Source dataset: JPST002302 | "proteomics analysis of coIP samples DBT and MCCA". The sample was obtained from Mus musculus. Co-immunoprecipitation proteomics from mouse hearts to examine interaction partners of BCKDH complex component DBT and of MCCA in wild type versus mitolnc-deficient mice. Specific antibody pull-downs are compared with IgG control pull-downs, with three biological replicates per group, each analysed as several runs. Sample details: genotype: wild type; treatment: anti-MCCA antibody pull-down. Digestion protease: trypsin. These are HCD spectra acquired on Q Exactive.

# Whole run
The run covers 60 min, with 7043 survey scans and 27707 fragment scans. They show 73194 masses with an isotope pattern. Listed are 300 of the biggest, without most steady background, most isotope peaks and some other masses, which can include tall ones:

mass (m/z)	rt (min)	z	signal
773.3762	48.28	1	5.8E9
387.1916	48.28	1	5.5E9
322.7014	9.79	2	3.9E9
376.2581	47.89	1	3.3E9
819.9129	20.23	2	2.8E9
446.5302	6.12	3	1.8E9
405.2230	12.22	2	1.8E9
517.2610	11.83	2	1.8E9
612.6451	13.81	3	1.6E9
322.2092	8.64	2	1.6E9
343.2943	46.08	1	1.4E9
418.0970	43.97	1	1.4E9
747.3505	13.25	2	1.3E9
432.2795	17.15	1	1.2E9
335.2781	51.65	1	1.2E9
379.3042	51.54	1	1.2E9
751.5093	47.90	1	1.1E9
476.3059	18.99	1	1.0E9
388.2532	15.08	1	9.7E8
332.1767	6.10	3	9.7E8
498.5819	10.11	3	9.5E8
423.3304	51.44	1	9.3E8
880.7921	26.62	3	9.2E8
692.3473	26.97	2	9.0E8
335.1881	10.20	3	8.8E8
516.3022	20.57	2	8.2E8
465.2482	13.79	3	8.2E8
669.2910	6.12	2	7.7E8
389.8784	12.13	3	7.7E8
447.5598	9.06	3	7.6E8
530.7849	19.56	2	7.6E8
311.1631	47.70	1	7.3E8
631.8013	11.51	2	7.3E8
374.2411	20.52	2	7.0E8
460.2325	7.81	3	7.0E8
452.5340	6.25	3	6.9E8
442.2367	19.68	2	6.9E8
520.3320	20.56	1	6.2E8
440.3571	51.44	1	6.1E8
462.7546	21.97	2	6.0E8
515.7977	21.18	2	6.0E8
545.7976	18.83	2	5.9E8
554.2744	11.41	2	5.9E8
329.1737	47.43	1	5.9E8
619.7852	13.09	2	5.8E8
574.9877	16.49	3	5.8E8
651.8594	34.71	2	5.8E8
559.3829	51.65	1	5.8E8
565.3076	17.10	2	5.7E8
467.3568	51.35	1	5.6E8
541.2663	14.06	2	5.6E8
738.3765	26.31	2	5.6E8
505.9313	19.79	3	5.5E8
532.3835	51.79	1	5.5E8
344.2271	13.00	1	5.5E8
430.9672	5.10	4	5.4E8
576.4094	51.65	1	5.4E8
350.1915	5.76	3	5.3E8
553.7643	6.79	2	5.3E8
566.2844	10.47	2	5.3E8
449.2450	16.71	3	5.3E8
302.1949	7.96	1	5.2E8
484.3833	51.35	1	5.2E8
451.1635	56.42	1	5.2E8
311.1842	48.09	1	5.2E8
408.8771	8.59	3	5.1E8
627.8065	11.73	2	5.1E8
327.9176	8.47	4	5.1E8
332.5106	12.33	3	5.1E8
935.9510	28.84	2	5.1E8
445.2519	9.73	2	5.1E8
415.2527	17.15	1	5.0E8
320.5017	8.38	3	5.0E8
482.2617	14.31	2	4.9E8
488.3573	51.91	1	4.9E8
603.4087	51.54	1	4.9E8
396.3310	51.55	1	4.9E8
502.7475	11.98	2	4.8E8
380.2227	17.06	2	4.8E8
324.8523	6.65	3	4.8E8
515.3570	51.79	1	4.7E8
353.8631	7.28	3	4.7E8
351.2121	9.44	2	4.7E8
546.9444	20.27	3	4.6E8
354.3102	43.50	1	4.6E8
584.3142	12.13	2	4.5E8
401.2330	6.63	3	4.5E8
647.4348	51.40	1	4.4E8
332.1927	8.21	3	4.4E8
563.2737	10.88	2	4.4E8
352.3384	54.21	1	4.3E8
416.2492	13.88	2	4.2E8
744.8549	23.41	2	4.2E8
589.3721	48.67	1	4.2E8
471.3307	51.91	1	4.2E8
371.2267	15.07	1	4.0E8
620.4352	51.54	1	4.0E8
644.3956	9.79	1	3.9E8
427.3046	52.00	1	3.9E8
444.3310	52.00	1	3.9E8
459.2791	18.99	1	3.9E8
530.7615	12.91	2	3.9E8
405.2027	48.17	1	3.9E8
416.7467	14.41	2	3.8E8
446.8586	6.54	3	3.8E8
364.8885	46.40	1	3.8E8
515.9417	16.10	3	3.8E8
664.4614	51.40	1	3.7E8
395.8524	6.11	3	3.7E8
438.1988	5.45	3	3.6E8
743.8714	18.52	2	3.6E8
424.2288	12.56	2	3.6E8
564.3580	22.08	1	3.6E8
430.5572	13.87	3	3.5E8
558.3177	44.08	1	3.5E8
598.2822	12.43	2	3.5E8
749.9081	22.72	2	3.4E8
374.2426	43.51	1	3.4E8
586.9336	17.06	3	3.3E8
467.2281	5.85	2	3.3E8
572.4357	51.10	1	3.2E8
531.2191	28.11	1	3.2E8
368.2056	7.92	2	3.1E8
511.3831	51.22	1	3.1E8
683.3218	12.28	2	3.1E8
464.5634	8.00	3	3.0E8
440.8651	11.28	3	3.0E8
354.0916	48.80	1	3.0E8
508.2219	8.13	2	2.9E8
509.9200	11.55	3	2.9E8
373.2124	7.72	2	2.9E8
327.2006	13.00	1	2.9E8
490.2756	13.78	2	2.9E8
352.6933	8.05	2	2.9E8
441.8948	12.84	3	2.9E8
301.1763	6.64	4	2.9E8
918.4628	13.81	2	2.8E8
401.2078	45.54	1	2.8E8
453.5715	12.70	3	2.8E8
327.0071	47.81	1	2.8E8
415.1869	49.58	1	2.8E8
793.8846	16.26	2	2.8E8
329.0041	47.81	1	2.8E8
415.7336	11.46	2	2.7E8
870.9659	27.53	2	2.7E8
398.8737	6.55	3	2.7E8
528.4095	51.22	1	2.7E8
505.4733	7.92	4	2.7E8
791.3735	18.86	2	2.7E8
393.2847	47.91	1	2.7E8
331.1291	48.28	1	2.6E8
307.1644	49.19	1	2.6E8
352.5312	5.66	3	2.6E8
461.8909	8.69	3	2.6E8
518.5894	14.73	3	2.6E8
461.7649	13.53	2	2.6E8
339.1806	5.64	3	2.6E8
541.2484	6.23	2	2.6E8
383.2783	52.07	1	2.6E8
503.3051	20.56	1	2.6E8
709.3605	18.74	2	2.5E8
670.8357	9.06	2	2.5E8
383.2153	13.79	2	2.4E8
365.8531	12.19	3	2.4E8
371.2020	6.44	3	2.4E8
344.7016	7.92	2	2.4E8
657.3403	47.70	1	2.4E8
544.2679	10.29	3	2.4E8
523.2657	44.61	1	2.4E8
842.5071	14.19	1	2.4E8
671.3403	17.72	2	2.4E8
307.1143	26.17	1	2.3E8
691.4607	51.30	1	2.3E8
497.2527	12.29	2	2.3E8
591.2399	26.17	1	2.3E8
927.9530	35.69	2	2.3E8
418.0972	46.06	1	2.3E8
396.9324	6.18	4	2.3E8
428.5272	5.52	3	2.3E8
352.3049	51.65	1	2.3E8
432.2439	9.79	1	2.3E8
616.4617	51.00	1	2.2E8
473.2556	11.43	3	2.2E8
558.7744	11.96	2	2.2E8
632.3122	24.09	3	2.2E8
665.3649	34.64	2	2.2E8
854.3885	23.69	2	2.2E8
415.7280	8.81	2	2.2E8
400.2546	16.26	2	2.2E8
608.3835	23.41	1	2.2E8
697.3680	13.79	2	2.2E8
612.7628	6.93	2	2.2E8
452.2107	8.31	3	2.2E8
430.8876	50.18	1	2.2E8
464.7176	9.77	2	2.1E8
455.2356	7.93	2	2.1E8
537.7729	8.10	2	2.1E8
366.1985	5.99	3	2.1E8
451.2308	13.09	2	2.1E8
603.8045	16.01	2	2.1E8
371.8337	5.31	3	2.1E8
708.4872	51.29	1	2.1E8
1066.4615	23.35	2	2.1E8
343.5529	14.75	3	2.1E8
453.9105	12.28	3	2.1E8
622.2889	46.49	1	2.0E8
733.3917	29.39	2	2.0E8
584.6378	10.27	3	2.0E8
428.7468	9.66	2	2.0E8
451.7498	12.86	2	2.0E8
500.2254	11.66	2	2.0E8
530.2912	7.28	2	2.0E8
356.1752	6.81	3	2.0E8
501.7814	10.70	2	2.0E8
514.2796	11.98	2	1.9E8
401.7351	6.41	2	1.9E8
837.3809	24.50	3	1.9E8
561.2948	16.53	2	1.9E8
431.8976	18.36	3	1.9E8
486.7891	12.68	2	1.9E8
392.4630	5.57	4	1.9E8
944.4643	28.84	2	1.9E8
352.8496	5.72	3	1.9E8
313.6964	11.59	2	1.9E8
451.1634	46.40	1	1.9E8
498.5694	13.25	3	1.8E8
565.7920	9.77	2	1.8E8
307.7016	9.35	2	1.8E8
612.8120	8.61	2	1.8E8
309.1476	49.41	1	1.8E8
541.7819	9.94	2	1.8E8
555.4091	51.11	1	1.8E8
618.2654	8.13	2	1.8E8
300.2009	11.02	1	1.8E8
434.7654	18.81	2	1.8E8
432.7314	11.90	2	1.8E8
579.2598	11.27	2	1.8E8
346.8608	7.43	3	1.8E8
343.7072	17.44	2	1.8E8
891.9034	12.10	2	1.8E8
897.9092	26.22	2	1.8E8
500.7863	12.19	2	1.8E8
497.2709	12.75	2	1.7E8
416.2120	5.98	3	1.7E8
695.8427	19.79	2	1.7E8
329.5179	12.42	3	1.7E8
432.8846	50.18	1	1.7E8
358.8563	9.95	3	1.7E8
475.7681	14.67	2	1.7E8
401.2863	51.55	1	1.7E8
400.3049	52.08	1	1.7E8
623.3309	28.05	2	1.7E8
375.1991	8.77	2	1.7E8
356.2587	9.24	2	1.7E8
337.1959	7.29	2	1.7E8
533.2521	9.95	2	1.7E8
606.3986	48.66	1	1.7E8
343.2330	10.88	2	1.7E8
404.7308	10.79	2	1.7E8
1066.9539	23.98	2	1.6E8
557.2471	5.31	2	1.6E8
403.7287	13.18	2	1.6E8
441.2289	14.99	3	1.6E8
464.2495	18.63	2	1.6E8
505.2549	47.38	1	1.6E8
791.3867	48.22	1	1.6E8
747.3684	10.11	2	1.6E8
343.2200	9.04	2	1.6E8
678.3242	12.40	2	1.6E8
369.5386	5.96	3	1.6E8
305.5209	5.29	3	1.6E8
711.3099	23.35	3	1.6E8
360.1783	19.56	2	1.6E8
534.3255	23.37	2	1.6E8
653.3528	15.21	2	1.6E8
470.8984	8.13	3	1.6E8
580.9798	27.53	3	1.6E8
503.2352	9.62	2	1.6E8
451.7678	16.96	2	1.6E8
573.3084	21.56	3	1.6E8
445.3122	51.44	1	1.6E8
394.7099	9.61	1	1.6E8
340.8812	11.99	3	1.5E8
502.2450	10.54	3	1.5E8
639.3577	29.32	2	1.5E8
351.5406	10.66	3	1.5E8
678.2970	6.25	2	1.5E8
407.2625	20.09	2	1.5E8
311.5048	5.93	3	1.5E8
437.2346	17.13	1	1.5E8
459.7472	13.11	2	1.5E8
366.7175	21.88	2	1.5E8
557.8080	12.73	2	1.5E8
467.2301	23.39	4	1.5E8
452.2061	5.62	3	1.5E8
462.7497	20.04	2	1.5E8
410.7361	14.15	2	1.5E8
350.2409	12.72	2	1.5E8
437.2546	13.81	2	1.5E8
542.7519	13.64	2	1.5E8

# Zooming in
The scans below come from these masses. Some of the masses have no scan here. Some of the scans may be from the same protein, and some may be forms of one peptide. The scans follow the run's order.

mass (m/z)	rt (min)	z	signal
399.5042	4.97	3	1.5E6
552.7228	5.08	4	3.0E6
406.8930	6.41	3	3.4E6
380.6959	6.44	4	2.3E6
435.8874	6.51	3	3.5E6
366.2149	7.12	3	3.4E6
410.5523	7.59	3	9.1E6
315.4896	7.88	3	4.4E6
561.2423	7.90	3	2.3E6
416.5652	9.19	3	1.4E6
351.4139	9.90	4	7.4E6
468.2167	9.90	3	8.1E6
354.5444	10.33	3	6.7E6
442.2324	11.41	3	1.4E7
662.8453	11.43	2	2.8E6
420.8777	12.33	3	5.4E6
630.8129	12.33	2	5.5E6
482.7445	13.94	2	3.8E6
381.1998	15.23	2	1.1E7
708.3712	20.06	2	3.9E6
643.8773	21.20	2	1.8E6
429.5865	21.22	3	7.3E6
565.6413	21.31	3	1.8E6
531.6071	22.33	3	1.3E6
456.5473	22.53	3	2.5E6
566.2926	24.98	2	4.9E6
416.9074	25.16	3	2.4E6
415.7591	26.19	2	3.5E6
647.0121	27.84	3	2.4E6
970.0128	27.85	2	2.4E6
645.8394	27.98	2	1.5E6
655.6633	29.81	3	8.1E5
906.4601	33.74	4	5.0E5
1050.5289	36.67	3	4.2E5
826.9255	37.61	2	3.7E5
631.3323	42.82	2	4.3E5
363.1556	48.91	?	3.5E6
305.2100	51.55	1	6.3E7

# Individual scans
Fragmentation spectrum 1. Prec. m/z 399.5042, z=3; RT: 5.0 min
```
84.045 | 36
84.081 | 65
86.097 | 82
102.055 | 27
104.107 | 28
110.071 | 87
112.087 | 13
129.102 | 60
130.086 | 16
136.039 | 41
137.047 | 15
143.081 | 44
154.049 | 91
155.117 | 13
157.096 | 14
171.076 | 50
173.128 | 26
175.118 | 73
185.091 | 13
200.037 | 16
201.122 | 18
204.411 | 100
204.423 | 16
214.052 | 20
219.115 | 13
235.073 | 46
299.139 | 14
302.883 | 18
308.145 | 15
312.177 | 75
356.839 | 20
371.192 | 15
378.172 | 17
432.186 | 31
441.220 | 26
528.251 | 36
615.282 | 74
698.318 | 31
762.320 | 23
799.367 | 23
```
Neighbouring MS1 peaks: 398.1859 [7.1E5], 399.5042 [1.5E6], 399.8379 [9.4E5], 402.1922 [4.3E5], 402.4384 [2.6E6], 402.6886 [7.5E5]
Candidate: SM[Oxidation]VTM[Oxidation]SSEHR
Est. probability: 0.99
Fragment ions: immonium E-H2O (84.05), immonium E (102.06), immonium H (110.07), immonium R-NH3 (112.09), b2-CH4SO (171.08), y1 (175.12), b2 (235.07), y5-H2O++ (299.14), y5++ (308.15), y2 (312.18), b4-CH4SO (371.19), precursor-CH4SO+++ (378.17), y7++ (432.19), y3 (441.22), y4 (528.25), y5 (615.28), y6-CH4SO (698.32), y6 (762.32), y7-CH4SO (799.37)

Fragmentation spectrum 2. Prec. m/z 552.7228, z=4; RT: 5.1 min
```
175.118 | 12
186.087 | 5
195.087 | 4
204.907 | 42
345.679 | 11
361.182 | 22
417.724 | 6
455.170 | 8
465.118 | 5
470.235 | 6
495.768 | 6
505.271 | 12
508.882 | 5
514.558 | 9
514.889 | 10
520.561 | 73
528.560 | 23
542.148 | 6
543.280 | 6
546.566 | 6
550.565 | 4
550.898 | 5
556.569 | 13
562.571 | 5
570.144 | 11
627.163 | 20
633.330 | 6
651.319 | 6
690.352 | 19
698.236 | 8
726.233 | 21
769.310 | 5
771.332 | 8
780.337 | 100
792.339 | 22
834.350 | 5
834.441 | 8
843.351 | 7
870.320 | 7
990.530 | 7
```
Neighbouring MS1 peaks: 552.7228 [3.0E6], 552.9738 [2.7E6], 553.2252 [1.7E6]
Candidate: unassigned

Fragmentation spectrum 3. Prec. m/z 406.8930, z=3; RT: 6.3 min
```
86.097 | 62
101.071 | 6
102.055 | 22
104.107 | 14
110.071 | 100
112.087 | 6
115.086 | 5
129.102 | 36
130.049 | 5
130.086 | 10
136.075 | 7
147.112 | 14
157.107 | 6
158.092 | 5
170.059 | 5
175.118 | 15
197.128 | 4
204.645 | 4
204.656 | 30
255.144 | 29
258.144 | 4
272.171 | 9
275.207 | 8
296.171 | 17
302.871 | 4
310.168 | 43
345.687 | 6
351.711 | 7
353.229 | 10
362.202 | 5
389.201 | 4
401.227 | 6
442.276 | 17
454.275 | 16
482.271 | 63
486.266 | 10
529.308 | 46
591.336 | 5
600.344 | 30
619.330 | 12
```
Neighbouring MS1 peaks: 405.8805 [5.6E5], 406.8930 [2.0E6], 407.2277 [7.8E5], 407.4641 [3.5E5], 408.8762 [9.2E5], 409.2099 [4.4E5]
Candidate: RPVEHASGLPR
Est. probability: 0.99
Fragment ions: immonium L/I (86.10), immonium E (102.06), immonium H (110.07), immonium R-NH3 (112.09), y1-H2O (157.11), y1-NH3 (158.09), y1 (175.12), int(PV) (197.13), y2-NH3 (255.14), int(SGL) (258.14), y2 (272.17), b5++ (310.17), b6++ (345.69), b3 (353.23), b7++ (389.20), y4 (442.28), a4 (454.28), b4 (482.27), y5 (529.31), a5 (591.34), y6 (600.34), b5 (619.33)

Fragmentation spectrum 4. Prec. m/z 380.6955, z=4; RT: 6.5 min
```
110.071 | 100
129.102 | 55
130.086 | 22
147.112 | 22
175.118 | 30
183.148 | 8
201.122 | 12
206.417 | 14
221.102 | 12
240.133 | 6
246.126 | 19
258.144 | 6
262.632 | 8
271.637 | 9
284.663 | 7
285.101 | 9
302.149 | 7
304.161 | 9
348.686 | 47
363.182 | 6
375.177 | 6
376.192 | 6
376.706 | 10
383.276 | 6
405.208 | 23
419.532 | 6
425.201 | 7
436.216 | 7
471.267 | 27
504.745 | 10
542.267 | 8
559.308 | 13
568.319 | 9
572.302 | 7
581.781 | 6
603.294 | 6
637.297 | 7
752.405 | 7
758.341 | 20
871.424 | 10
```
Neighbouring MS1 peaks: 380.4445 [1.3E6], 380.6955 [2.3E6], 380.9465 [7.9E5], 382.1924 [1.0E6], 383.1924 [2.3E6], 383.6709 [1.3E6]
Candidate: KVEGPHLSEHTER with an M+1 precursor
Est. probability: 0.98
Fragment ions: immonium H (110.07), y1 (175.12), int(LS) (201.12), y4-H2O++ (262.63), y4++ (271.64), y2 (304.16), precursor-NH3++++ (376.19), y3 (405.21), y7++ (436.22), y8++ (504.75), y4 (542.27), y10++ (581.78), y11-H2O++ (637.30), y6 (758.34), y7 (871.42)

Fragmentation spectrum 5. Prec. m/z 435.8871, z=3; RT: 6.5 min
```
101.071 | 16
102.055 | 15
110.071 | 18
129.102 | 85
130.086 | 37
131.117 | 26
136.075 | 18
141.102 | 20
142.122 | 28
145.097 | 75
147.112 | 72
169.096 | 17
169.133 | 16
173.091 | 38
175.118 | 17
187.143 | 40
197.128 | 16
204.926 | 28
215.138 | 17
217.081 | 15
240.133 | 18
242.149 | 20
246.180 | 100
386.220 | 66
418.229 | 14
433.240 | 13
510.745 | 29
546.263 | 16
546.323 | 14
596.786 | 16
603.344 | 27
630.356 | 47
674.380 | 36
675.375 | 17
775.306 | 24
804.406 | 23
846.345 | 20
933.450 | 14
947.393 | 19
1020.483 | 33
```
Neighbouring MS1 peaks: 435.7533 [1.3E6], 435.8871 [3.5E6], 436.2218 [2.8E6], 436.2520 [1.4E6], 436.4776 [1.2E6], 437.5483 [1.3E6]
Candidate: ITASEEEKGDVK
Est. probability: 0.99
Fragment ions: immonium E (102.06), y1-H2O (129.10), y1-NH3 (130.09), y1 (147.11), a2 (187.14), b2-H2O (197.13), b2 (215.14), y2 (246.18), y4 (418.23), y9++ (510.75), y10++ (546.26), y5 (546.32), y11++ (596.79), y7 (804.41), y8 (933.45), y9 (1020.48)

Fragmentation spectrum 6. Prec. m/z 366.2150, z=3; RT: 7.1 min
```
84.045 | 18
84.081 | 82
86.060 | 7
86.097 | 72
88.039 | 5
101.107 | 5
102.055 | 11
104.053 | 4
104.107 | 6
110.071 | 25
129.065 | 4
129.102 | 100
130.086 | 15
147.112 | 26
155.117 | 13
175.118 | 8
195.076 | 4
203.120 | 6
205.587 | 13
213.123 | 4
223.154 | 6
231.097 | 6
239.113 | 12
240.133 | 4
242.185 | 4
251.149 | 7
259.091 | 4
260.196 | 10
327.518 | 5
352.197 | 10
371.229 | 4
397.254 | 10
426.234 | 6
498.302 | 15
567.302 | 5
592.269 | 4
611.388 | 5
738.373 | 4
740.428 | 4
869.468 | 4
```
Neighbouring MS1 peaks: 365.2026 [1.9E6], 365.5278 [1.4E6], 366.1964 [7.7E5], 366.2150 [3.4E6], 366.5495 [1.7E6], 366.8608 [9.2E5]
Candidate: VKEEITHIK
Est. probability: 0.99
Fragment ions: immonium E-H2O (84.05), immonium K-NH3 (84.08), immonium L/I (86.10), immonium K (101.11), immonium E (102.06), immonium H (110.07), y1-H2O (129.10), y1-NH3 (130.09), y1 (147.11), y2-H2O (242.19), y2 (260.20), int(ITH) (352.20), y3 (397.25), y7-H2O++ (426.23), y4 (498.30), y5 (611.39), y6 (740.43), y7 (869.47)

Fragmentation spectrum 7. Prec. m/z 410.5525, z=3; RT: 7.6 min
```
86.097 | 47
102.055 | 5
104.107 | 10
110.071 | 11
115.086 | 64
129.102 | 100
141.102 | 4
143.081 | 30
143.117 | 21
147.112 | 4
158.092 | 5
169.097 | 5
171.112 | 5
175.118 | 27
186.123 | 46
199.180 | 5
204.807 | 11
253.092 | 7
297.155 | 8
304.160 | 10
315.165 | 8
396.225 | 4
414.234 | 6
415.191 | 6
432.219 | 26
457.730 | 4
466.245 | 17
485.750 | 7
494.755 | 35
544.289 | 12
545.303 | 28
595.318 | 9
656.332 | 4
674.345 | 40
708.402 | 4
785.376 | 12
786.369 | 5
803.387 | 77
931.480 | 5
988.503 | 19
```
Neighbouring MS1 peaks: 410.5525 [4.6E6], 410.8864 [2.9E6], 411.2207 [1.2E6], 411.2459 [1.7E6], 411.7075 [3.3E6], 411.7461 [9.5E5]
Candidate: AAVGKEEIQER
Est. probability: 0.99
Fragment ions: immonium L/I (86.10), immonium E (102.06), a2 (115.09), b2 (143.08), int(AV-CO) (143.12), y1-NH3 (158.09), int(AV) (171.11), y1 (175.12), int(GK) (186.12), int(GKE-H2O) (297.16), y2 (304.16), int(GKE) (315.17), int(VGKE) (414.23), y3-NH3 (415.19), y3 (432.22), y7-NH3++ (457.73), y7++ (466.25), y8-H2O++ (485.75), y8++ (494.76), y9++ (544.29), y4 (545.30), y5-H2O (656.33), y5 (674.35), y6-H2O (785.38), y6 (803.39), y7 (931.48), y8 (988.50)

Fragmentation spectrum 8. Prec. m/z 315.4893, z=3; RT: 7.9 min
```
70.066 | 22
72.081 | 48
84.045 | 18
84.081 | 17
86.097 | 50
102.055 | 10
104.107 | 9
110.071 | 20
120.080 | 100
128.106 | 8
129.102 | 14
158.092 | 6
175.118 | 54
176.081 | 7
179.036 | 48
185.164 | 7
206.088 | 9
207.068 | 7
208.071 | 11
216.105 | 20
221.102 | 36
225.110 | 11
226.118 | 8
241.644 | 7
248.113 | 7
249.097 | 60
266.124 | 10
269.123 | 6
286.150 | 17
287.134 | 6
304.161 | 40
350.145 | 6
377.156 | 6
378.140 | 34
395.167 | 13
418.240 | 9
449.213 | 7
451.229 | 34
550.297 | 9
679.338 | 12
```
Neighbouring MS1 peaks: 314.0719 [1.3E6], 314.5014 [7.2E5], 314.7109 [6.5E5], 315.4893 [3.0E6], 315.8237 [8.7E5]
Candidate: QHEVFER
Est. probability: 0.99
Fragment ions: immonium V (72.08), immonium E-H2O (84.05), immonium E (102.06), immonium H (110.07), immonium F (120.08), y1-NH3 (158.09), y1 (175.12), y3++ (226.12), b2-H2O (248.11), b2-NH3 (249.10), b2 (266.12), y2-H2O (286.15), y2-NH3 (287.13), y2 (304.16), b3-H2O (377.16), b3-NH3 (378.14), b3 (395.17), y3 (451.23), y4 (550.30), y5 (679.34)

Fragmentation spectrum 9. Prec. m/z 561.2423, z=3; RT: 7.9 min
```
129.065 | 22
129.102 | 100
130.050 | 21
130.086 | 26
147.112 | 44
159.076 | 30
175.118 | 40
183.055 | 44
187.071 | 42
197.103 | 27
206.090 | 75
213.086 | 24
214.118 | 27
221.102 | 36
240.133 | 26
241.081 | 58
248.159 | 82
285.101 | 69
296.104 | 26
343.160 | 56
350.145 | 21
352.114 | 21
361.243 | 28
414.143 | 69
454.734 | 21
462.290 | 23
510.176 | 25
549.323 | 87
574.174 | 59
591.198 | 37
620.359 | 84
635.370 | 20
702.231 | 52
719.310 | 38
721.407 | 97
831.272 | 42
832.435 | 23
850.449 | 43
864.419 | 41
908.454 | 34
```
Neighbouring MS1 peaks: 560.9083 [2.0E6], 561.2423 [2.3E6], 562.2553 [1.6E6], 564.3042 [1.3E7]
Candidate: M[Oxidation]HEC[Carbamidomethyl]QEETASTLTK with an M+1 precursor
Est. probability: 0.98
Fragment ions: y1-H2O (129.10), y1-NH3 (130.09), y1 (147.11), int(AS) (159.08), b2-CH4SO (221.10), y2 (248.16), b2 (285.10), b3-CH4SO (350.15), y3 (361.24), b3 (414.14), y4 (462.29), b4-CH4SO (510.18), y5 (549.32), b4 (574.17), y6 (620.36), b5 (702.23), y7 (721.41), b6 (831.27), y8-H2O (832.44), y8 (850.45)

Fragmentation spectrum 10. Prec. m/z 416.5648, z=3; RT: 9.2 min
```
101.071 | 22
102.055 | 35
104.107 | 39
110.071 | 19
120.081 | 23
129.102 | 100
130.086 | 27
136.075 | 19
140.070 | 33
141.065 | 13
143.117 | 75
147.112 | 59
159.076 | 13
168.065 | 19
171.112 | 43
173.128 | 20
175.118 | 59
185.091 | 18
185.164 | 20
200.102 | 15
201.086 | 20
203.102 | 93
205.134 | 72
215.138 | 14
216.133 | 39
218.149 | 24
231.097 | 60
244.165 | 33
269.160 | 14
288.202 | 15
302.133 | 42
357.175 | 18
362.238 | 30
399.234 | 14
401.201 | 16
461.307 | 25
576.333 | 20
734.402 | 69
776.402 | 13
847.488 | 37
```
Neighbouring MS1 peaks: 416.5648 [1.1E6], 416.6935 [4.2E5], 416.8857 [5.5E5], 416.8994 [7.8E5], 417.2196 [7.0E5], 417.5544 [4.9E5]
Candidate: TEAVIGTDVSKK
Est. probability: 0.99
Fragment ions: immonium E (102.06), y1-H2O (129.10), y1-NH3 (130.09), y1 (147.11), a2 (203.10), b2 (231.10), b3 (302.13), y3 (362.24), b4 (401.20), y4 (461.31), y5 (576.33), y7 (734.40), y8 (847.49)

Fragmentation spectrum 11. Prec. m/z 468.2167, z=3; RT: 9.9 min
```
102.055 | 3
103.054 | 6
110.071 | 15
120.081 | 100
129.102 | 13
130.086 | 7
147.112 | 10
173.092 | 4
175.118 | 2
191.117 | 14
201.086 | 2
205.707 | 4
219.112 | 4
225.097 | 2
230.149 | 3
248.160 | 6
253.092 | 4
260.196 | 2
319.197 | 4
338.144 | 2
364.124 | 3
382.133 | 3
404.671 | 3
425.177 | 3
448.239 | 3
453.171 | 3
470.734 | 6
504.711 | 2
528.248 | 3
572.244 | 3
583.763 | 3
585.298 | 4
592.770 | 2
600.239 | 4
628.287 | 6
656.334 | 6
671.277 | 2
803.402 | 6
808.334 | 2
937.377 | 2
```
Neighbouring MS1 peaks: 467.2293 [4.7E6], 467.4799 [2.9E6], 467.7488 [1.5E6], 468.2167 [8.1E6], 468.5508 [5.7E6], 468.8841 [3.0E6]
Candidate: FAEDHFAHEATK
Est. probability: 0.99
Fragment ions: immonium E (102.06), immonium H (110.07), immonium F (120.08), y1-H2O (129.10), y1-NH3 (130.09), y1 (147.11), int(AT) (173.09), a2 (191.12), int(AE) (201.09), b2 (219.11), int(DH-CO) (225.10), y2-H2O (230.15), y2 (248.16), int(DH) (253.09), y3 (319.20), int(AHE) (338.14), int(EDH-H2O) (364.12), int(EDH) (382.13), y4 (448.24), int(AEDH) (453.17), y8++ (470.73), y9++ (528.25), a5 (572.24), y10-H2O++ (583.76), y5 (585.30), y10++ (592.77), b5 (600.24), y11++ (628.29), y6 (656.33), y7 (803.40)

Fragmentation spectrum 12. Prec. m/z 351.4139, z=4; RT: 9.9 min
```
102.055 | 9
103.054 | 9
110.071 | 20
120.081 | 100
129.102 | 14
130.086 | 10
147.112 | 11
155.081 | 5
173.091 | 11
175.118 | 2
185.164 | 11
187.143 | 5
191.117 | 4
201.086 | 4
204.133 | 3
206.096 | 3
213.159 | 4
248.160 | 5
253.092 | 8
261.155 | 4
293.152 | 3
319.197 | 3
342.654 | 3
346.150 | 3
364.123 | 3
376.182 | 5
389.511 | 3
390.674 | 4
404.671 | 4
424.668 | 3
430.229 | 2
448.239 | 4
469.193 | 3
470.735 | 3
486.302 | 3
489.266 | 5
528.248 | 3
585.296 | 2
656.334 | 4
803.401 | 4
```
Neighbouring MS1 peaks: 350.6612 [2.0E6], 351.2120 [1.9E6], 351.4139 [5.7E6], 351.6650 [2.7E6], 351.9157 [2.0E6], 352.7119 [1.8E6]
Same neutral mass as scan 11, in a different charge state and at about the same time. Recurring here: scan 11's y2, y3, y4, y5, y6, y7, y8++ and y9++.
Candidate: FAEDHFAHEATK
Est. probability: 0.99
Fragment ions: immonium E (102.06), immonium H (110.07), immonium F (120.08), y1-H2O (129.10), y1-NH3 (130.09), y1 (147.11), int(AT-H2O) (155.08), int(AT) (173.09), a2 (191.12), int(AE) (201.09), y2 (248.16), int(DH) (253.09), y5++ (293.15), y3 (319.20), y4-H2O (430.23), y4 (448.24), y8++ (470.74), y9++ (528.25), y5 (585.30), y6 (656.33), y7 (803.40)

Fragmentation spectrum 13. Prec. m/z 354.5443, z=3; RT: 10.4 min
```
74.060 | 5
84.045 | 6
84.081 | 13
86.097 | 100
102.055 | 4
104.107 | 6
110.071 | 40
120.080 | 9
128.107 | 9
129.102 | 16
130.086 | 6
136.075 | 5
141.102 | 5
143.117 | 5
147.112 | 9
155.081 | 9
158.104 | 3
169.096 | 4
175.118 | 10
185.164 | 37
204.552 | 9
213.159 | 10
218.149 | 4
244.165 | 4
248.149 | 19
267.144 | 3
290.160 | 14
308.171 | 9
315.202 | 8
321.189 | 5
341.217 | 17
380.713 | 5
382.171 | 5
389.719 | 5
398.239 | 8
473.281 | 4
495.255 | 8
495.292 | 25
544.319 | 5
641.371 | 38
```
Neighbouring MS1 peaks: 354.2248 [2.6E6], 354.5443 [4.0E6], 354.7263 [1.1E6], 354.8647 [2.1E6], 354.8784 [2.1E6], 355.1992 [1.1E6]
Candidate: IGIHPAAVQR
Est. probability: 0.99
Fragment ions: immonium Q-NH3 (84.05), immonium L/I (86.10), immonium H (110.07), int(PA-CO) (141.10), a2 (143.12), int(PA) (169.10), y1 (175.12), int(GIH) (308.17), y6++ (321.19), y7++ (389.72), y4 (473.28), y5 (544.32), y6 (641.37)

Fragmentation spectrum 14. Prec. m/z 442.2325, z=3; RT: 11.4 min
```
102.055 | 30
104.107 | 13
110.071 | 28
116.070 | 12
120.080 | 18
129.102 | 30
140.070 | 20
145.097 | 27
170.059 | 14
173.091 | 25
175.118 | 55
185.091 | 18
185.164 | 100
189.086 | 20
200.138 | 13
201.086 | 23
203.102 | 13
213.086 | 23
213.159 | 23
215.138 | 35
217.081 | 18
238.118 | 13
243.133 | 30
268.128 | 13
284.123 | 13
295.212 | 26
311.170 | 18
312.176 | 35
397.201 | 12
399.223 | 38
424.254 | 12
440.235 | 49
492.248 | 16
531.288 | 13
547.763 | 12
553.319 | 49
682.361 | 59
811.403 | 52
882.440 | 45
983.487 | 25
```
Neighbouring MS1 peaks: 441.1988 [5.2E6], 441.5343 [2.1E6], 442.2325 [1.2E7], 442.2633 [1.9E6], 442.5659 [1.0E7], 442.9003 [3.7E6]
Candidate: VLETAEEIQHR
Est. probability: 0.99
Fragment ions: immonium E (102.06), immonium H (110.07), int(TA-CO) (145.10), int(TA) (173.09), y1 (175.12), a2 (185.16), int(AE) (201.09), b2 (213.16), int(LE-CO) (215.14), int(LE) (243.13), y2 (312.18), y6-H2O++ (397.20), y3 (440.24), y8++ (492.25), y9-H2O++ (547.76), y4 (553.32), y5 (682.36), y6 (811.40), y7 (882.44), y8 (983.49)

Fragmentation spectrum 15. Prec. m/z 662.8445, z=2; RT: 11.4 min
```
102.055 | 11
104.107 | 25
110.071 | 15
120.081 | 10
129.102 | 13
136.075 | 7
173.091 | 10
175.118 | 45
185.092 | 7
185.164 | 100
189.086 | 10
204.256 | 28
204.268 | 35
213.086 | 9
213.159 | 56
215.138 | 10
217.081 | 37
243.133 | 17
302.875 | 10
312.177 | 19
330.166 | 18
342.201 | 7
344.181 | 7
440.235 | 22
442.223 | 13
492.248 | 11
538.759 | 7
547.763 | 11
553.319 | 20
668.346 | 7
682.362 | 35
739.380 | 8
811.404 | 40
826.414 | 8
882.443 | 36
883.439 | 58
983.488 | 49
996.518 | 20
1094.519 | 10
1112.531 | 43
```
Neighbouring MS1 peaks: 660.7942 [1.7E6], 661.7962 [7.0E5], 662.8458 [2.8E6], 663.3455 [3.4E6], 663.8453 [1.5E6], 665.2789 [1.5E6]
The same neutral mass as scan 14, in a different charge state and at about the same time. Recurring here: that scan's y2, y3, y4, y5, y6, y7, y8 and y8++.
Candidate: VLETAEEIQHR
Est. probability: 0.99
Fragment ions: immonium E (102.06), immonium H (110.07), int(TA) (173.09), y1 (175.12), a2 (185.16), b2 (213.16), int(LE-CO) (215.14), int(LE) (243.13), y2 (312.18), b3 (342.20), int(LET) (344.18), y3 (440.24), y8++ (492.25), y9-H2O++ (547.76), y4 (553.32), y5 (682.36), y6 (811.40), y7 (882.44), y8 (983.49), y9-H2O (1094.52), y9 (1112.53)

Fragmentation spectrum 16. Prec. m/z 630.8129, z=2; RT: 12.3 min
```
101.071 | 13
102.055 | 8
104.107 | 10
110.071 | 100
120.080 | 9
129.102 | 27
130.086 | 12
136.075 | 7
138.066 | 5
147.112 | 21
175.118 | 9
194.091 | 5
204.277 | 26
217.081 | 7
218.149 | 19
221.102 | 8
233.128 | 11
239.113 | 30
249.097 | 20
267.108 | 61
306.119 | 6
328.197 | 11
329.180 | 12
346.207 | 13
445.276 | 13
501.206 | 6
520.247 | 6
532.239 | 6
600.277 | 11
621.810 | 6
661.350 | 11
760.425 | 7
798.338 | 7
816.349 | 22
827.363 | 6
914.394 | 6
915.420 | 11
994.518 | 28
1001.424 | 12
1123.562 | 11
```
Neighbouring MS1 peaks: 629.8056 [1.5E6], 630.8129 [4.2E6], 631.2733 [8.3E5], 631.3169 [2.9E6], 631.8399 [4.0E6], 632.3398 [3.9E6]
Candidate: HESFVSEVQAK
Est. probability: 0.99
Fragment ions: immonium Q (101.07), immonium E (102.06), immonium H (110.07), immonium F (120.08), y1-H2O (129.10), y1-NH3 (130.09), y1 (147.11), int(ES) (217.08), y2 (218.15), a2 (239.11), b2-H2O (249.10), b2 (267.11), y3-H2O (328.20), y3-NH3 (329.18), y3 (346.21), y4 (445.28), b4 (501.21), b5 (600.28), precursor-H2O++ (621.81), y6 (661.35), y7 (760.43), b7-H2O (798.34), b7 (816.35), b8 (915.42), y9 (994.52), y10 (1123.56)

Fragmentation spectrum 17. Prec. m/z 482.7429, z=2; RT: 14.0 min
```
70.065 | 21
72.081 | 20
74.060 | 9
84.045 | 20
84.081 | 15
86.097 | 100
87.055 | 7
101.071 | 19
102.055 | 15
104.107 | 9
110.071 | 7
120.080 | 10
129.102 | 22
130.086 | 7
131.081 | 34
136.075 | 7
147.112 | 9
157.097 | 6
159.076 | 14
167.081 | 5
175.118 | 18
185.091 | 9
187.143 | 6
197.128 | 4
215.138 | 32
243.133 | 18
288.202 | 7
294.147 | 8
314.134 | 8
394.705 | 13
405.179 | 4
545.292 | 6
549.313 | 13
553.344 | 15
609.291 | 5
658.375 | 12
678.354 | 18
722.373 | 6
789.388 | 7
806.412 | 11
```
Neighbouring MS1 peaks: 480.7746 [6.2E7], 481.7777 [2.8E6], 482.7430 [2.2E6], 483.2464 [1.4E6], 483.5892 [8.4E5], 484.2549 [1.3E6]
Candidate: SAQENFLR
Est. probability: 0.99
Fragment ions: immonium E-H2O (84.05), immonium L/I (86.10), immonium N (87.06), immonium Q (101.07), immonium E (102.06), immonium F (120.08), a2 (131.08), b2 (159.08), y1 (175.12), y2 (288.20), y6-H2O++ (394.71), y4 (549.31), y5 (678.35), y6-NH3 (789.39), y6 (806.41)

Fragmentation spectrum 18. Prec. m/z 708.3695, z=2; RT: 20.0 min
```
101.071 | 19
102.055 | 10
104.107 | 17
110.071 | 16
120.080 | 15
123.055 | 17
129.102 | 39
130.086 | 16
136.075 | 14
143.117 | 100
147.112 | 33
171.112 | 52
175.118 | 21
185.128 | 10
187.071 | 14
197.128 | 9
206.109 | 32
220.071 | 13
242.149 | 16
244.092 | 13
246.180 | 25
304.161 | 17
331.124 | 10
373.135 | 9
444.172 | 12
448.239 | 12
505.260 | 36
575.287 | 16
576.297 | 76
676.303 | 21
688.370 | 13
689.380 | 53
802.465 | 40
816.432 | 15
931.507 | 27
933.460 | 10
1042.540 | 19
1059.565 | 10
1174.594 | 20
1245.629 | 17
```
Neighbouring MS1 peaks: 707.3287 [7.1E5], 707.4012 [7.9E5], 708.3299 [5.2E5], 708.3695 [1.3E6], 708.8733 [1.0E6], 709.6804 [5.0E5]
Candidate: GIADQELIAGSDVK
Est. probability: 0.99
Fragment ions: immonium Q (101.07), immonium E (102.06), y1-H2O (129.10), y1-NH3 (130.09), a2 (143.12), y1 (147.11), b2 (171.11), int(IA) (185.13), int(AD) (187.07), b3 (242.15), int(DQ) (244.09), y2 (246.18), int(AGSD) (331.12), int(DQE) (373.14), int(ADQE) (444.17), y4 (448.24), y5 (505.26), y6 (576.30), y7 (689.38), y8 (802.47), y9 (931.51), y10-NH3 (1042.54), y10 (1059.57), y11 (1174.59), y12 (1245.63)

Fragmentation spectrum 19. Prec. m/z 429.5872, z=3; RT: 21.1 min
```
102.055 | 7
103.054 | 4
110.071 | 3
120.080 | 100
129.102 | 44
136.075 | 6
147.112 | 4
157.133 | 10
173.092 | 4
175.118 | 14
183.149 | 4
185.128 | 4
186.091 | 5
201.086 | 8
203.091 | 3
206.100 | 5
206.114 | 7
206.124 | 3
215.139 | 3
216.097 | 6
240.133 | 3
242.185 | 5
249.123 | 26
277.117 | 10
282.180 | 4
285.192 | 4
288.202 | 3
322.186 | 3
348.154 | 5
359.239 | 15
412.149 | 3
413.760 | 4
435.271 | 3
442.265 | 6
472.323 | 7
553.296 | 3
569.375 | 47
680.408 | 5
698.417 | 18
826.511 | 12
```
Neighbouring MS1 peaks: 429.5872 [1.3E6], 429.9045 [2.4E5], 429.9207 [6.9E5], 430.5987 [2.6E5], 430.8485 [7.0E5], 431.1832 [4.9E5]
Candidate: FEALKEPLAIR
Est. probability: 0.99
Fragment ions: immonium E (102.06), immonium F (120.08), int(AL-CO) (157.13), int(EA-CO) (173.09), y1 (175.12), int(AL) (185.13), int(EA) (201.09), int(LK) (242.19), a2 (249.12), b2 (277.12), int(PLA) (282.18), y5++ (285.19), y2 (288.20), b3 (348.15), y3 (359.24), y7++ (413.76), int(EALK) (442.27), y4 (472.32), y5 (569.38), y6-H2O (680.41), y6 (698.42), y7 (826.51)

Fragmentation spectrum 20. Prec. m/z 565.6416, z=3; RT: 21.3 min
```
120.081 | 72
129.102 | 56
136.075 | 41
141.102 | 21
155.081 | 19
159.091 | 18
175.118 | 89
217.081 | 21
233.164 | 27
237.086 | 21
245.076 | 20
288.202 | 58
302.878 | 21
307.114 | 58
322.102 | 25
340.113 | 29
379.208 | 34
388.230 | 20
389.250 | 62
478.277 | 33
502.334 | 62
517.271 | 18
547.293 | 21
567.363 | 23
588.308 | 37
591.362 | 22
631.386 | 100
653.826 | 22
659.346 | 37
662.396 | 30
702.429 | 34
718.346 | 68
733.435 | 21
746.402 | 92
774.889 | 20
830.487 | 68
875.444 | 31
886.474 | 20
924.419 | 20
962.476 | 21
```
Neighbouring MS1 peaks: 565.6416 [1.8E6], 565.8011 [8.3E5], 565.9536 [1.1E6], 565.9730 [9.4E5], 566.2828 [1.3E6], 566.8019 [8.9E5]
Candidate: LQHVLAASEDELTLR
Est. probability: 0.99
Fragment ions: y1 (175.12), int(SE) (217.08), int(ED) (245.08), y2 (288.20), b3 (379.21), y3 (389.25), b4 (478.28), y4 (502.33), b5 (591.36), b6 (662.40), b7 (733.44), y6 (746.40), y7 (875.44), y8 (962.48)

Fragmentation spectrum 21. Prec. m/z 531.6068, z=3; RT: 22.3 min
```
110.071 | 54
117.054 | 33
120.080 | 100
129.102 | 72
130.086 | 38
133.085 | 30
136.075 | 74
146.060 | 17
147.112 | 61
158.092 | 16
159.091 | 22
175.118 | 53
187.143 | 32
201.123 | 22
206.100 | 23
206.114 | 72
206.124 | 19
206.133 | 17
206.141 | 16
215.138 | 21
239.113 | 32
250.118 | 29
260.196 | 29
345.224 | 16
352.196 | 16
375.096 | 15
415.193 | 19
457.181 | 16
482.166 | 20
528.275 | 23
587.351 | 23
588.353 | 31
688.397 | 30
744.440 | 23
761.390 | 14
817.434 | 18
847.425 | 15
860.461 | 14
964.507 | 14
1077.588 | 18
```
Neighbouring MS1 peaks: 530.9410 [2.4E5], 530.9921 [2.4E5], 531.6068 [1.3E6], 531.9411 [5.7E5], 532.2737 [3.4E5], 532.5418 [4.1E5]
Candidate: NYTHIFESNNLIK
Est. probability: 0.99
Fragment ions: immonium H (110.07), immonium F (120.08), y1-H2O (129.10), y1-NH3 (130.09), immonium Y (136.08), y1 (147.11), y3++ (187.14), int(TH) (239.11), a2 (250.12), y2 (260.20), int(THI) (352.20), y6 (688.40), y7 (817.43), y8 (964.51), y9 (1077.59)

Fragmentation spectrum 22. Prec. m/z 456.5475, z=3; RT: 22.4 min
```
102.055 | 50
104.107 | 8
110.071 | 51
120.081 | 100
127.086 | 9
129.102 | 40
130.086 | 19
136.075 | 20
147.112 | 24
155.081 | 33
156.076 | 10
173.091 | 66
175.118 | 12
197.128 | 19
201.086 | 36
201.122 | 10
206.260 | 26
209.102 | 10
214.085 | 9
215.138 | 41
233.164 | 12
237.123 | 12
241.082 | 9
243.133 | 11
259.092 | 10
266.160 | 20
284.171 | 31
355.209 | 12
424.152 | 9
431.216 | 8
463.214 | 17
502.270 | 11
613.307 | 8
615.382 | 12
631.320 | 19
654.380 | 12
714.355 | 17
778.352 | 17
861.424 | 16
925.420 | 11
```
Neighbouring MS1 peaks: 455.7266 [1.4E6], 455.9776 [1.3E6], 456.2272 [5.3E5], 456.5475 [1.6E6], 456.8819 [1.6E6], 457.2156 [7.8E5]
Candidate: AEELFM[Oxidation]EFAHK
Est. probability: 0.99
Fragment ions: immonium E (102.06), immonium H (110.07), immonium F (120.08), y1-H2O (129.10), y1-NH3 (130.09), y1 (147.11), a2 (173.09), b2 (201.09), int(AH) (209.10), int(EL-CO) (215.14), int(EE-H2O) (241.08), int(EL) (243.13), int(EE) (259.09), y2-H2O (266.16), y2 (284.17), y3 (355.21), int(FM[Oxidation]E) (424.15), y7-CH4SO++ (431.22), y7++ (463.21), y5-H2O (613.31), y5 (631.32), y6-CH4SO (714.36), y6 (778.35), y7-CH4SO (861.42), y7 (925.42)

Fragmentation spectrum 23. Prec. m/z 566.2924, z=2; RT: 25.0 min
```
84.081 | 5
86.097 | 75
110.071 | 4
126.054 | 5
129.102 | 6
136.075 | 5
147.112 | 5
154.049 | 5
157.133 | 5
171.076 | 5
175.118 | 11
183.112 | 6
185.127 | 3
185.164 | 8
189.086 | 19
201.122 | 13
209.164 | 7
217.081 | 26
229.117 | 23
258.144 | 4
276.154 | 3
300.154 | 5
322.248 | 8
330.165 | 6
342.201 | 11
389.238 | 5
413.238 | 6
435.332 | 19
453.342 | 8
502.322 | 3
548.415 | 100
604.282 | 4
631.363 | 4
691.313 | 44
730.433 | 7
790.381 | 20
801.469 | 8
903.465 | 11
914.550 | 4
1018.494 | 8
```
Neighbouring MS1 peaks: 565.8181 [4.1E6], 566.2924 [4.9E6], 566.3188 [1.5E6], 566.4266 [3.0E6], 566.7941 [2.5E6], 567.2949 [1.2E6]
Candidate: LDLVSNWER
Est. probability: 0.99
Fragment ions: immonium L/I (86.10), y1 (175.12), a2 (201.12), b2 (229.12), b3 (342.20), y4 (604.28), y5 (691.31), y6 (790.38), y7 (903.47), y8 (1018.49)
Probably mixed in: SELAVEILEK/2 at m/z 565.82, with y1 (147.11), b2 (217.08), y2 (276.15), b3 (330.17), y3 (389.24), y4 (502.32), y5 (631.36), y6 (730.43), y7 (801.47), y8 (914.55)

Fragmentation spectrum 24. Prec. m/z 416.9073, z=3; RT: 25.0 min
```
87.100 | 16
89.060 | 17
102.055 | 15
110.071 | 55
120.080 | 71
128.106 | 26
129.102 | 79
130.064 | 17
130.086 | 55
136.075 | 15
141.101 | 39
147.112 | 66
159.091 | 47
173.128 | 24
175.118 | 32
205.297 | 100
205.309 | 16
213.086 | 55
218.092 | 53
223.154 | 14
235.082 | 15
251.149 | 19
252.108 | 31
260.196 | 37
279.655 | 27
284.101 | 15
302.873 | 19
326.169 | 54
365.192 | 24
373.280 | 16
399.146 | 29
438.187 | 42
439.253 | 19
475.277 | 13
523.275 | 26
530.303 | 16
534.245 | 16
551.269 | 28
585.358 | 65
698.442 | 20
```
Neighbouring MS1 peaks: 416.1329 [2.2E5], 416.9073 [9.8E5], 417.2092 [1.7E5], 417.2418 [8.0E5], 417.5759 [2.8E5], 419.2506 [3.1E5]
Candidate: IWNHLPDIIK
Est. probability: 0.99
Fragment ions: immonium H (110.07), y1-H2O (129.10), y1-NH3 (130.09), y1 (147.11), immonium W (159.09), y2 (260.20), int(LPD) (326.17), int(NHL) (365.19), y3 (373.28), int(WNH) (438.19), int(LPDI) (439.25), y8++ (475.28), a4 (523.28), b4-NH3 (534.25), b4 (551.27), y5 (585.36), y6 (698.44)

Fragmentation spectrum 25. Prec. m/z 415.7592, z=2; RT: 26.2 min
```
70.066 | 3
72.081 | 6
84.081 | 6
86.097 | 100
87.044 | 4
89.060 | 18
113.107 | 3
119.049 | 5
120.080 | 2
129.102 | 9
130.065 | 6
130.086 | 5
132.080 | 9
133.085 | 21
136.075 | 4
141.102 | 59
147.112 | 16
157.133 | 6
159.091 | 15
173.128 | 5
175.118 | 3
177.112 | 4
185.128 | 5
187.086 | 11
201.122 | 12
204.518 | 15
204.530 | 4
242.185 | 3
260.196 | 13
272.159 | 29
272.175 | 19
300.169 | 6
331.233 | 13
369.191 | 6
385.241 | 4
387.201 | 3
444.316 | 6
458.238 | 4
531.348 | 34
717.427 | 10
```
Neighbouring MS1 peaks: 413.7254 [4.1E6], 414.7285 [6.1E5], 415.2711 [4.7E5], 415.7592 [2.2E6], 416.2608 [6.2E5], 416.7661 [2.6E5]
Candidate: LWSLALK
Est. probability: 0.99
Fragment ions: immonium K-NH3 (84.08), immonium L/I (86.10), y1-H2O (129.10), y1-NH3 (130.09), y1 (147.11), int(LA-CO) (157.13), immonium W (159.09), int(SL-CO) (173.13), int(LA) (185.13), int(SL) (201.12), y2-H2O (242.19), y2 (260.20), int(SLA) (272.16), a2 (272.18), b2 (300.17), y3 (331.23), b3-H2O (369.19), int(SLAL) (385.24), b3 (387.20), y4 (444.32), int(WSLA) (458.24), y5 (531.35), y6 (717.43)

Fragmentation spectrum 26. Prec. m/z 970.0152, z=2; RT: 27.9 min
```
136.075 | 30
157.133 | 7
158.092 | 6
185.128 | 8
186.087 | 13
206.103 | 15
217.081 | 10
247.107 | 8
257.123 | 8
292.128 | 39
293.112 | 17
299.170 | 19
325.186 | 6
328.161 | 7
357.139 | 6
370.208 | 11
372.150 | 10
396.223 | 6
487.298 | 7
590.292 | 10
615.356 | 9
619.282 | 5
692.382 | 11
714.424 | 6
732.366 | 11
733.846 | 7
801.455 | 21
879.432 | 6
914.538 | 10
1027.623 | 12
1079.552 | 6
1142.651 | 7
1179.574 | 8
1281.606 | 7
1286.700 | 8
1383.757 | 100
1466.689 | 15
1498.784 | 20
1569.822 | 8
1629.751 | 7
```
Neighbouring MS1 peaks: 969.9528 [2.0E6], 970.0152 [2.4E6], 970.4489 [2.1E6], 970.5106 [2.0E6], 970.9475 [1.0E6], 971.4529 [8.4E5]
Candidate: ALNAADPGSDLLSVQALQR
Est. probability: 0.99
Fragment ions: a2 (157.13), y1-NH3 (158.09), b2 (185.13), int(NA) (186.09), int(NAA) (257.12), b3 (299.17), int(DPGS) (357.14), b4 (370.21), int(NAAD) (372.15), y4 (487.30), y5 (615.36), y13++ (692.38), y6 (714.42), y7 (801.46), y8 (914.54), y9 (1027.62), y10 (1142.65), y12 (1286.70), y13 (1383.76), y14 (1498.78), y15 (1569.82)

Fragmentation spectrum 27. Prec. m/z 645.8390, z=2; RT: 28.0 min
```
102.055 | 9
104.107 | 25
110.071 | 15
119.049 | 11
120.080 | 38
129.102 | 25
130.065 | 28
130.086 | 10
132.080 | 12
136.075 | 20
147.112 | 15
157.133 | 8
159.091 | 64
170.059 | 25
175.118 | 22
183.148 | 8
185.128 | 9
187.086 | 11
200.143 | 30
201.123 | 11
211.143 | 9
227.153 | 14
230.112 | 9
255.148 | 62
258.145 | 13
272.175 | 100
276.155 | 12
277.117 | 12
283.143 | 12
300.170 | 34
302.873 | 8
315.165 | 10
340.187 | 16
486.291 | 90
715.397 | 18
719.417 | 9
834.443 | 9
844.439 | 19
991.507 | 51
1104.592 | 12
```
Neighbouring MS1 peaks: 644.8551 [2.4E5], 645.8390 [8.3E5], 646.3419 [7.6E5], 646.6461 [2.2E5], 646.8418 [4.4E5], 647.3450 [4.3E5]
Candidate: WLFETQPLEK
Est. probability: 0.99
Fragment ions: immonium E (102.06), immonium F (120.08), y1-H2O (129.10), y1-NH3 (130.09), y1 (147.11), immonium W (159.09), int(PL-CO) (183.15), int(PL) (211.14), int(TQ) (230.11), y2-H2O (258.15), a2 (272.18), y2 (276.16), int(FE) (277.12), b2 (300.17), int(PLE) (340.19), y4 (486.29), y6 (715.40), y7 (844.44), y8 (991.51), y9 (1104.59)

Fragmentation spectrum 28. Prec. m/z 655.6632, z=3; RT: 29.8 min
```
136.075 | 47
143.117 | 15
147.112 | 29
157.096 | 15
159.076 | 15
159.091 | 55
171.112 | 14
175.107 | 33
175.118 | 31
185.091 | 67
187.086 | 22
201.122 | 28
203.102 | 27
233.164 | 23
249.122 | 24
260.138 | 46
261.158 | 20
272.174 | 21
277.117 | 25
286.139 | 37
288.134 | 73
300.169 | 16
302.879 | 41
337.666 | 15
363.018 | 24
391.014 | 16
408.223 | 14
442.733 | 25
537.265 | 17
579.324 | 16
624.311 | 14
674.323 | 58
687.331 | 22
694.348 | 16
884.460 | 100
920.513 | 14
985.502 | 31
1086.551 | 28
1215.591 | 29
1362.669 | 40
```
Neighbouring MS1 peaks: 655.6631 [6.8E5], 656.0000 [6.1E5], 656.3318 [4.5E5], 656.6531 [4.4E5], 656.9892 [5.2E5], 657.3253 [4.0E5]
Candidate: TTTWLFETTPIHEFNK
Est. probability: 0.99
Fragment ions: y1 (147.11), immonium W (159.09), a2 (175.11), b2-H2O (185.09), b2 (203.10), int(FE-CO) (249.12), int(TW-CO) (260.14), y2 (261.16), int(WL-CO) (272.17), int(FE) (277.12), b3-H2O (286.14), int(TW) (288.13), int(WL) (300.17), y5++ (337.67), y3 (408.22), y7++ (442.73), y4 (537.27), int(PIHEF) (624.31), y5 (674.32), y7 (884.46), y8 (985.50), y9 (1086.55), y10 (1215.59), y11 (1362.67)

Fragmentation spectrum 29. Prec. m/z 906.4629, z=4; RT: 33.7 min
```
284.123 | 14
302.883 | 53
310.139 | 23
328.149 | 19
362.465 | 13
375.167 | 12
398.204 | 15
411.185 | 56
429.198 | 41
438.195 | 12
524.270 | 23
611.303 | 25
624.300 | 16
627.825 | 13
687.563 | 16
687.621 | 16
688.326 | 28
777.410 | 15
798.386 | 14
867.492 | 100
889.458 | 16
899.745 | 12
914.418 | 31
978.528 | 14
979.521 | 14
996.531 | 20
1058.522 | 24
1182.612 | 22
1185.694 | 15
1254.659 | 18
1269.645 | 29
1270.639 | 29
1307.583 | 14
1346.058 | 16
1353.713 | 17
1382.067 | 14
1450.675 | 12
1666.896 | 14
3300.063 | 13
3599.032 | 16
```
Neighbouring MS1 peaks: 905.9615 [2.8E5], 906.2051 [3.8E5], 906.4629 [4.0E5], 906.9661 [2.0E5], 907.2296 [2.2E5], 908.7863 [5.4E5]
Candidate: unknown

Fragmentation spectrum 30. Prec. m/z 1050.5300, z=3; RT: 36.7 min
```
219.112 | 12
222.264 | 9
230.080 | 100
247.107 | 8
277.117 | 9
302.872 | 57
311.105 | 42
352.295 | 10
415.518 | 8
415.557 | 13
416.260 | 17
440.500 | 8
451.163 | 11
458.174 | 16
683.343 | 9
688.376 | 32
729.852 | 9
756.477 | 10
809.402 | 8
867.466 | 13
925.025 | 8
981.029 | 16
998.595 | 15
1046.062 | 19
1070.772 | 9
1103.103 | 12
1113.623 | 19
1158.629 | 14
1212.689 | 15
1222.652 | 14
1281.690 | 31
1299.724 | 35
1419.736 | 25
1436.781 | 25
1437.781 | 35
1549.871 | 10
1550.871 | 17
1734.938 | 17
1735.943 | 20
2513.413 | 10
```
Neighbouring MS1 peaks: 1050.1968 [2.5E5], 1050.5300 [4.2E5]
Candidate: YM[Oxidation]FETQQLDQLGQLHSVDELNLLQLR with an M+2 precursor
Est. probability: 0.30
Runners-up: YM[Oxidation]FETQ[Deamidated]QLDQLGQLHSVDELNLLQLR with an M+1 precursor, probability 0.25; YM[Oxidation]FETQQ[Deamidated]LDQLGQLHSVDELNLLQLR with an M+1 precursor, probability 0.20; YM[Oxidation]FETQQLDQLGQ[Deamidated]LHSVDELNLLQLR with an M+1 precursor, probability 0.10; none of these, probability 0.15
The 1 Da shift has two readings: isotope or deamidation.
Fragment ions, assuming the first: b2-CH4SO (247.11), b2 (311.11), y3 (416.26), b3 (458.17), y6 (756.48), y8 (998.60), y18++ (1046.06), y9 (1113.62), y10 (1212.69), y11 (1299.72), y12 (1436.78), y12 isotope (1437.78), y13 (1549.87), y13 isotope (1550.87), y15 (1734.94), y15 isotope (1735.94)

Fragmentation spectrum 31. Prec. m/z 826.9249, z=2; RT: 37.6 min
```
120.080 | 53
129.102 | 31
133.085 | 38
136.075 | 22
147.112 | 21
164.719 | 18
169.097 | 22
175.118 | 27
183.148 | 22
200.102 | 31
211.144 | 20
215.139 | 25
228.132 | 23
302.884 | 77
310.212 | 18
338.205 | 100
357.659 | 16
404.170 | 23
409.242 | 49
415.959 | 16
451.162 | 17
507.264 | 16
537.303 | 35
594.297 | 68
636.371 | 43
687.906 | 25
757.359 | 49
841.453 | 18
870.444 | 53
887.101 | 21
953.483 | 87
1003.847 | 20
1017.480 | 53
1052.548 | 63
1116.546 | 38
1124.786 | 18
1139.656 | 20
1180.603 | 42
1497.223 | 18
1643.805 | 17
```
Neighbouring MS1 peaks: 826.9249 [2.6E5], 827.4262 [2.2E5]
Candidate: [Gln->pyro-Glu]-QLIAQVM[Oxidation]LYSQGFR
Est. probability: 0.99
Fragment ions: immonium F (120.08), immonium Y (136.08), y1 (175.12), int(AQ) (200.10), int(QV) (228.13), a3 (310.21), b3 (338.21), b4 (409.24), y4 (507.26), b5 (537.30), y5 (594.30), b6 (636.37), y6 (757.36), y7 (870.44), y8-CH4SO (953.48), y8 (1017.48), y9-CH4SO (1052.55), y9 (1116.55), y10-CH4SO (1180.60)

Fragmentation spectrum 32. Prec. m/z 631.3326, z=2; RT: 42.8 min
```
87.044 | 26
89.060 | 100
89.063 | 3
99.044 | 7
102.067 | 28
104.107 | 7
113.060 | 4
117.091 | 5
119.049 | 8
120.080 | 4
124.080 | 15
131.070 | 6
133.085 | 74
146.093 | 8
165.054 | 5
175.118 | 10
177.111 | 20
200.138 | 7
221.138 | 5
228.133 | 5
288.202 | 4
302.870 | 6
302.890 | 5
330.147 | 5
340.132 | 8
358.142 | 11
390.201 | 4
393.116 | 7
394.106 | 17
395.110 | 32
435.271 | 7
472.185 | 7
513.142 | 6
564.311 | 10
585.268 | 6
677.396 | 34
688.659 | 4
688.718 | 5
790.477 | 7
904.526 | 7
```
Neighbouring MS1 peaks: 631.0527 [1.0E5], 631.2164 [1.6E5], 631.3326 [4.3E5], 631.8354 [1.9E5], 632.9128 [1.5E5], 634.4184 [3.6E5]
Candidate: C[Pyro-carbamidomethyl]TINILEFLR
Est. probability: 0.70
Runners-up: none of these, probability 0.30
Fragment ions: immonium F (120.08), y1 (175.12), y2 (288.20), a3 (330.15), b3-H2O (340.13), b3 (358.14), int(LEF) (390.20), y3 (435.27), b4 (472.19), y4 (564.31), b5 (585.27), y5 (677.40), y6 (790.48), y7 (904.53)

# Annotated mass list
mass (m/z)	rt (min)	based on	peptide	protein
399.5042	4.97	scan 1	SM[Oxidation]VTM[Oxidation]SSEHR	Xirp2
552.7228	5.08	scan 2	unlabelled	-
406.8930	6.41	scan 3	RPVEHASGLPR	Xirp2
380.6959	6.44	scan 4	KVEGPHLSEHTER with an M+1 precursor	Xirp2
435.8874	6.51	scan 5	ITASEEEKGDVK	Xirp2
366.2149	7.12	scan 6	VKEEITHIK	Xirp2
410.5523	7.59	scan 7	AAVGKEEIQER	Spta1
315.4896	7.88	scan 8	QHEVFER	Spta1
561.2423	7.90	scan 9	M[Oxidation]HEC[Carbamidomethyl]QEETASTLTK with an M+1 precursor	Xirp2
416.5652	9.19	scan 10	TEAVIGTDVSKK	Xirp2
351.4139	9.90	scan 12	FAEDHFAHEATK	Spta1
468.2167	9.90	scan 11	FAEDHFAHEATK	Spta1
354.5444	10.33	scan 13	IGIHPAAVQR	Xirp2
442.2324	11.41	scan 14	VLETAEEIQHR	Spta1
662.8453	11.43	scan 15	VLETAEEIQHR	Spta1
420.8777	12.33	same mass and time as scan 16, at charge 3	HESFVSEVQAK	Spta1
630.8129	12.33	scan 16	HESFVSEVQAK	Spta1
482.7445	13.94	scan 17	SAQENFLR	Xirp2
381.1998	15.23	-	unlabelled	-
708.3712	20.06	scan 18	GIADQELIAGSDVK	Xirp2
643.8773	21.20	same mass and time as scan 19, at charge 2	FEALKEPLAIR	Spta1
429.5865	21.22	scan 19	FEALKEPLAIR	Spta1
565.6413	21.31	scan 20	LQHVLAASEDELTLR	Xirp2
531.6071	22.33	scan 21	NYTHIFESNNLIK	Xirp2
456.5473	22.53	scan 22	AEELFM[Oxidation]EFAHK	Spta1
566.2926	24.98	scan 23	LDLVSNWER	Spta1
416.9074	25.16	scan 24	IWNHLPDIIK	Spta1
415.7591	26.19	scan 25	LWSLALK	Spta1
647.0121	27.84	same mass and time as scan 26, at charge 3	ALNAADPGSDLLSVQALQR	Spta1
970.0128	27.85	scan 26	ALNAADPGSDLLSVQALQR	Spta1
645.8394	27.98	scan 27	WLFETQPLEK	Xirp2
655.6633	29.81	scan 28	TTTWLFETTPIHEFNK	Xirp2
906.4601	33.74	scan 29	unlabelled	-
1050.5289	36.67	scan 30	YM[Oxidation]FETQQLDQLGQLHSVDELNLLQLR with an M+2 precursor (uncertain)	Xirp2
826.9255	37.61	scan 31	[Gln->pyro-Glu]-QLIAQVM[Oxidation]LYSQGFR	Dync1h1
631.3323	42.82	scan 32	C[Pyro-carbamidomethyl]TINILEFLR (uncertain)	Xirp2, if the peptide is right
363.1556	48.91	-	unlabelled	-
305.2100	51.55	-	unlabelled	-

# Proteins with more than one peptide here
- Scans 1, 3, 4, 5, 6, 9, 10, 13, 17, 18, 20, 21, 27, 28 and 30: 15 peptides of Xin actin-binding repeat-containing protein 2 (Xirp2, Q4U4S6). These scans cover residues 144-151, 373-386, 440-453, 465-490, 581-590, 602-613, 671-682, 719-731, 1295-1310, 1733-1742, 2207-2216, 2383-2397, 2748-2756, 2897-2907 and 3038-3050 of its 3784 residues. Scan 32 may belong here too.
- Scans 7, 8, 11, 12, 14, 15, 16, 19, 22, 23, 24, 25 and 26: 11 peptides of Spectrin alpha chain, erythrocytic 1 (Spta1, P08032). These scans cover residues 16-26, 92-102, 117-128, 247-253, 344-352, 773-783, 1203-1228, 1781-1791, 2037-2047 and 2126-2135 of its 2415 residues.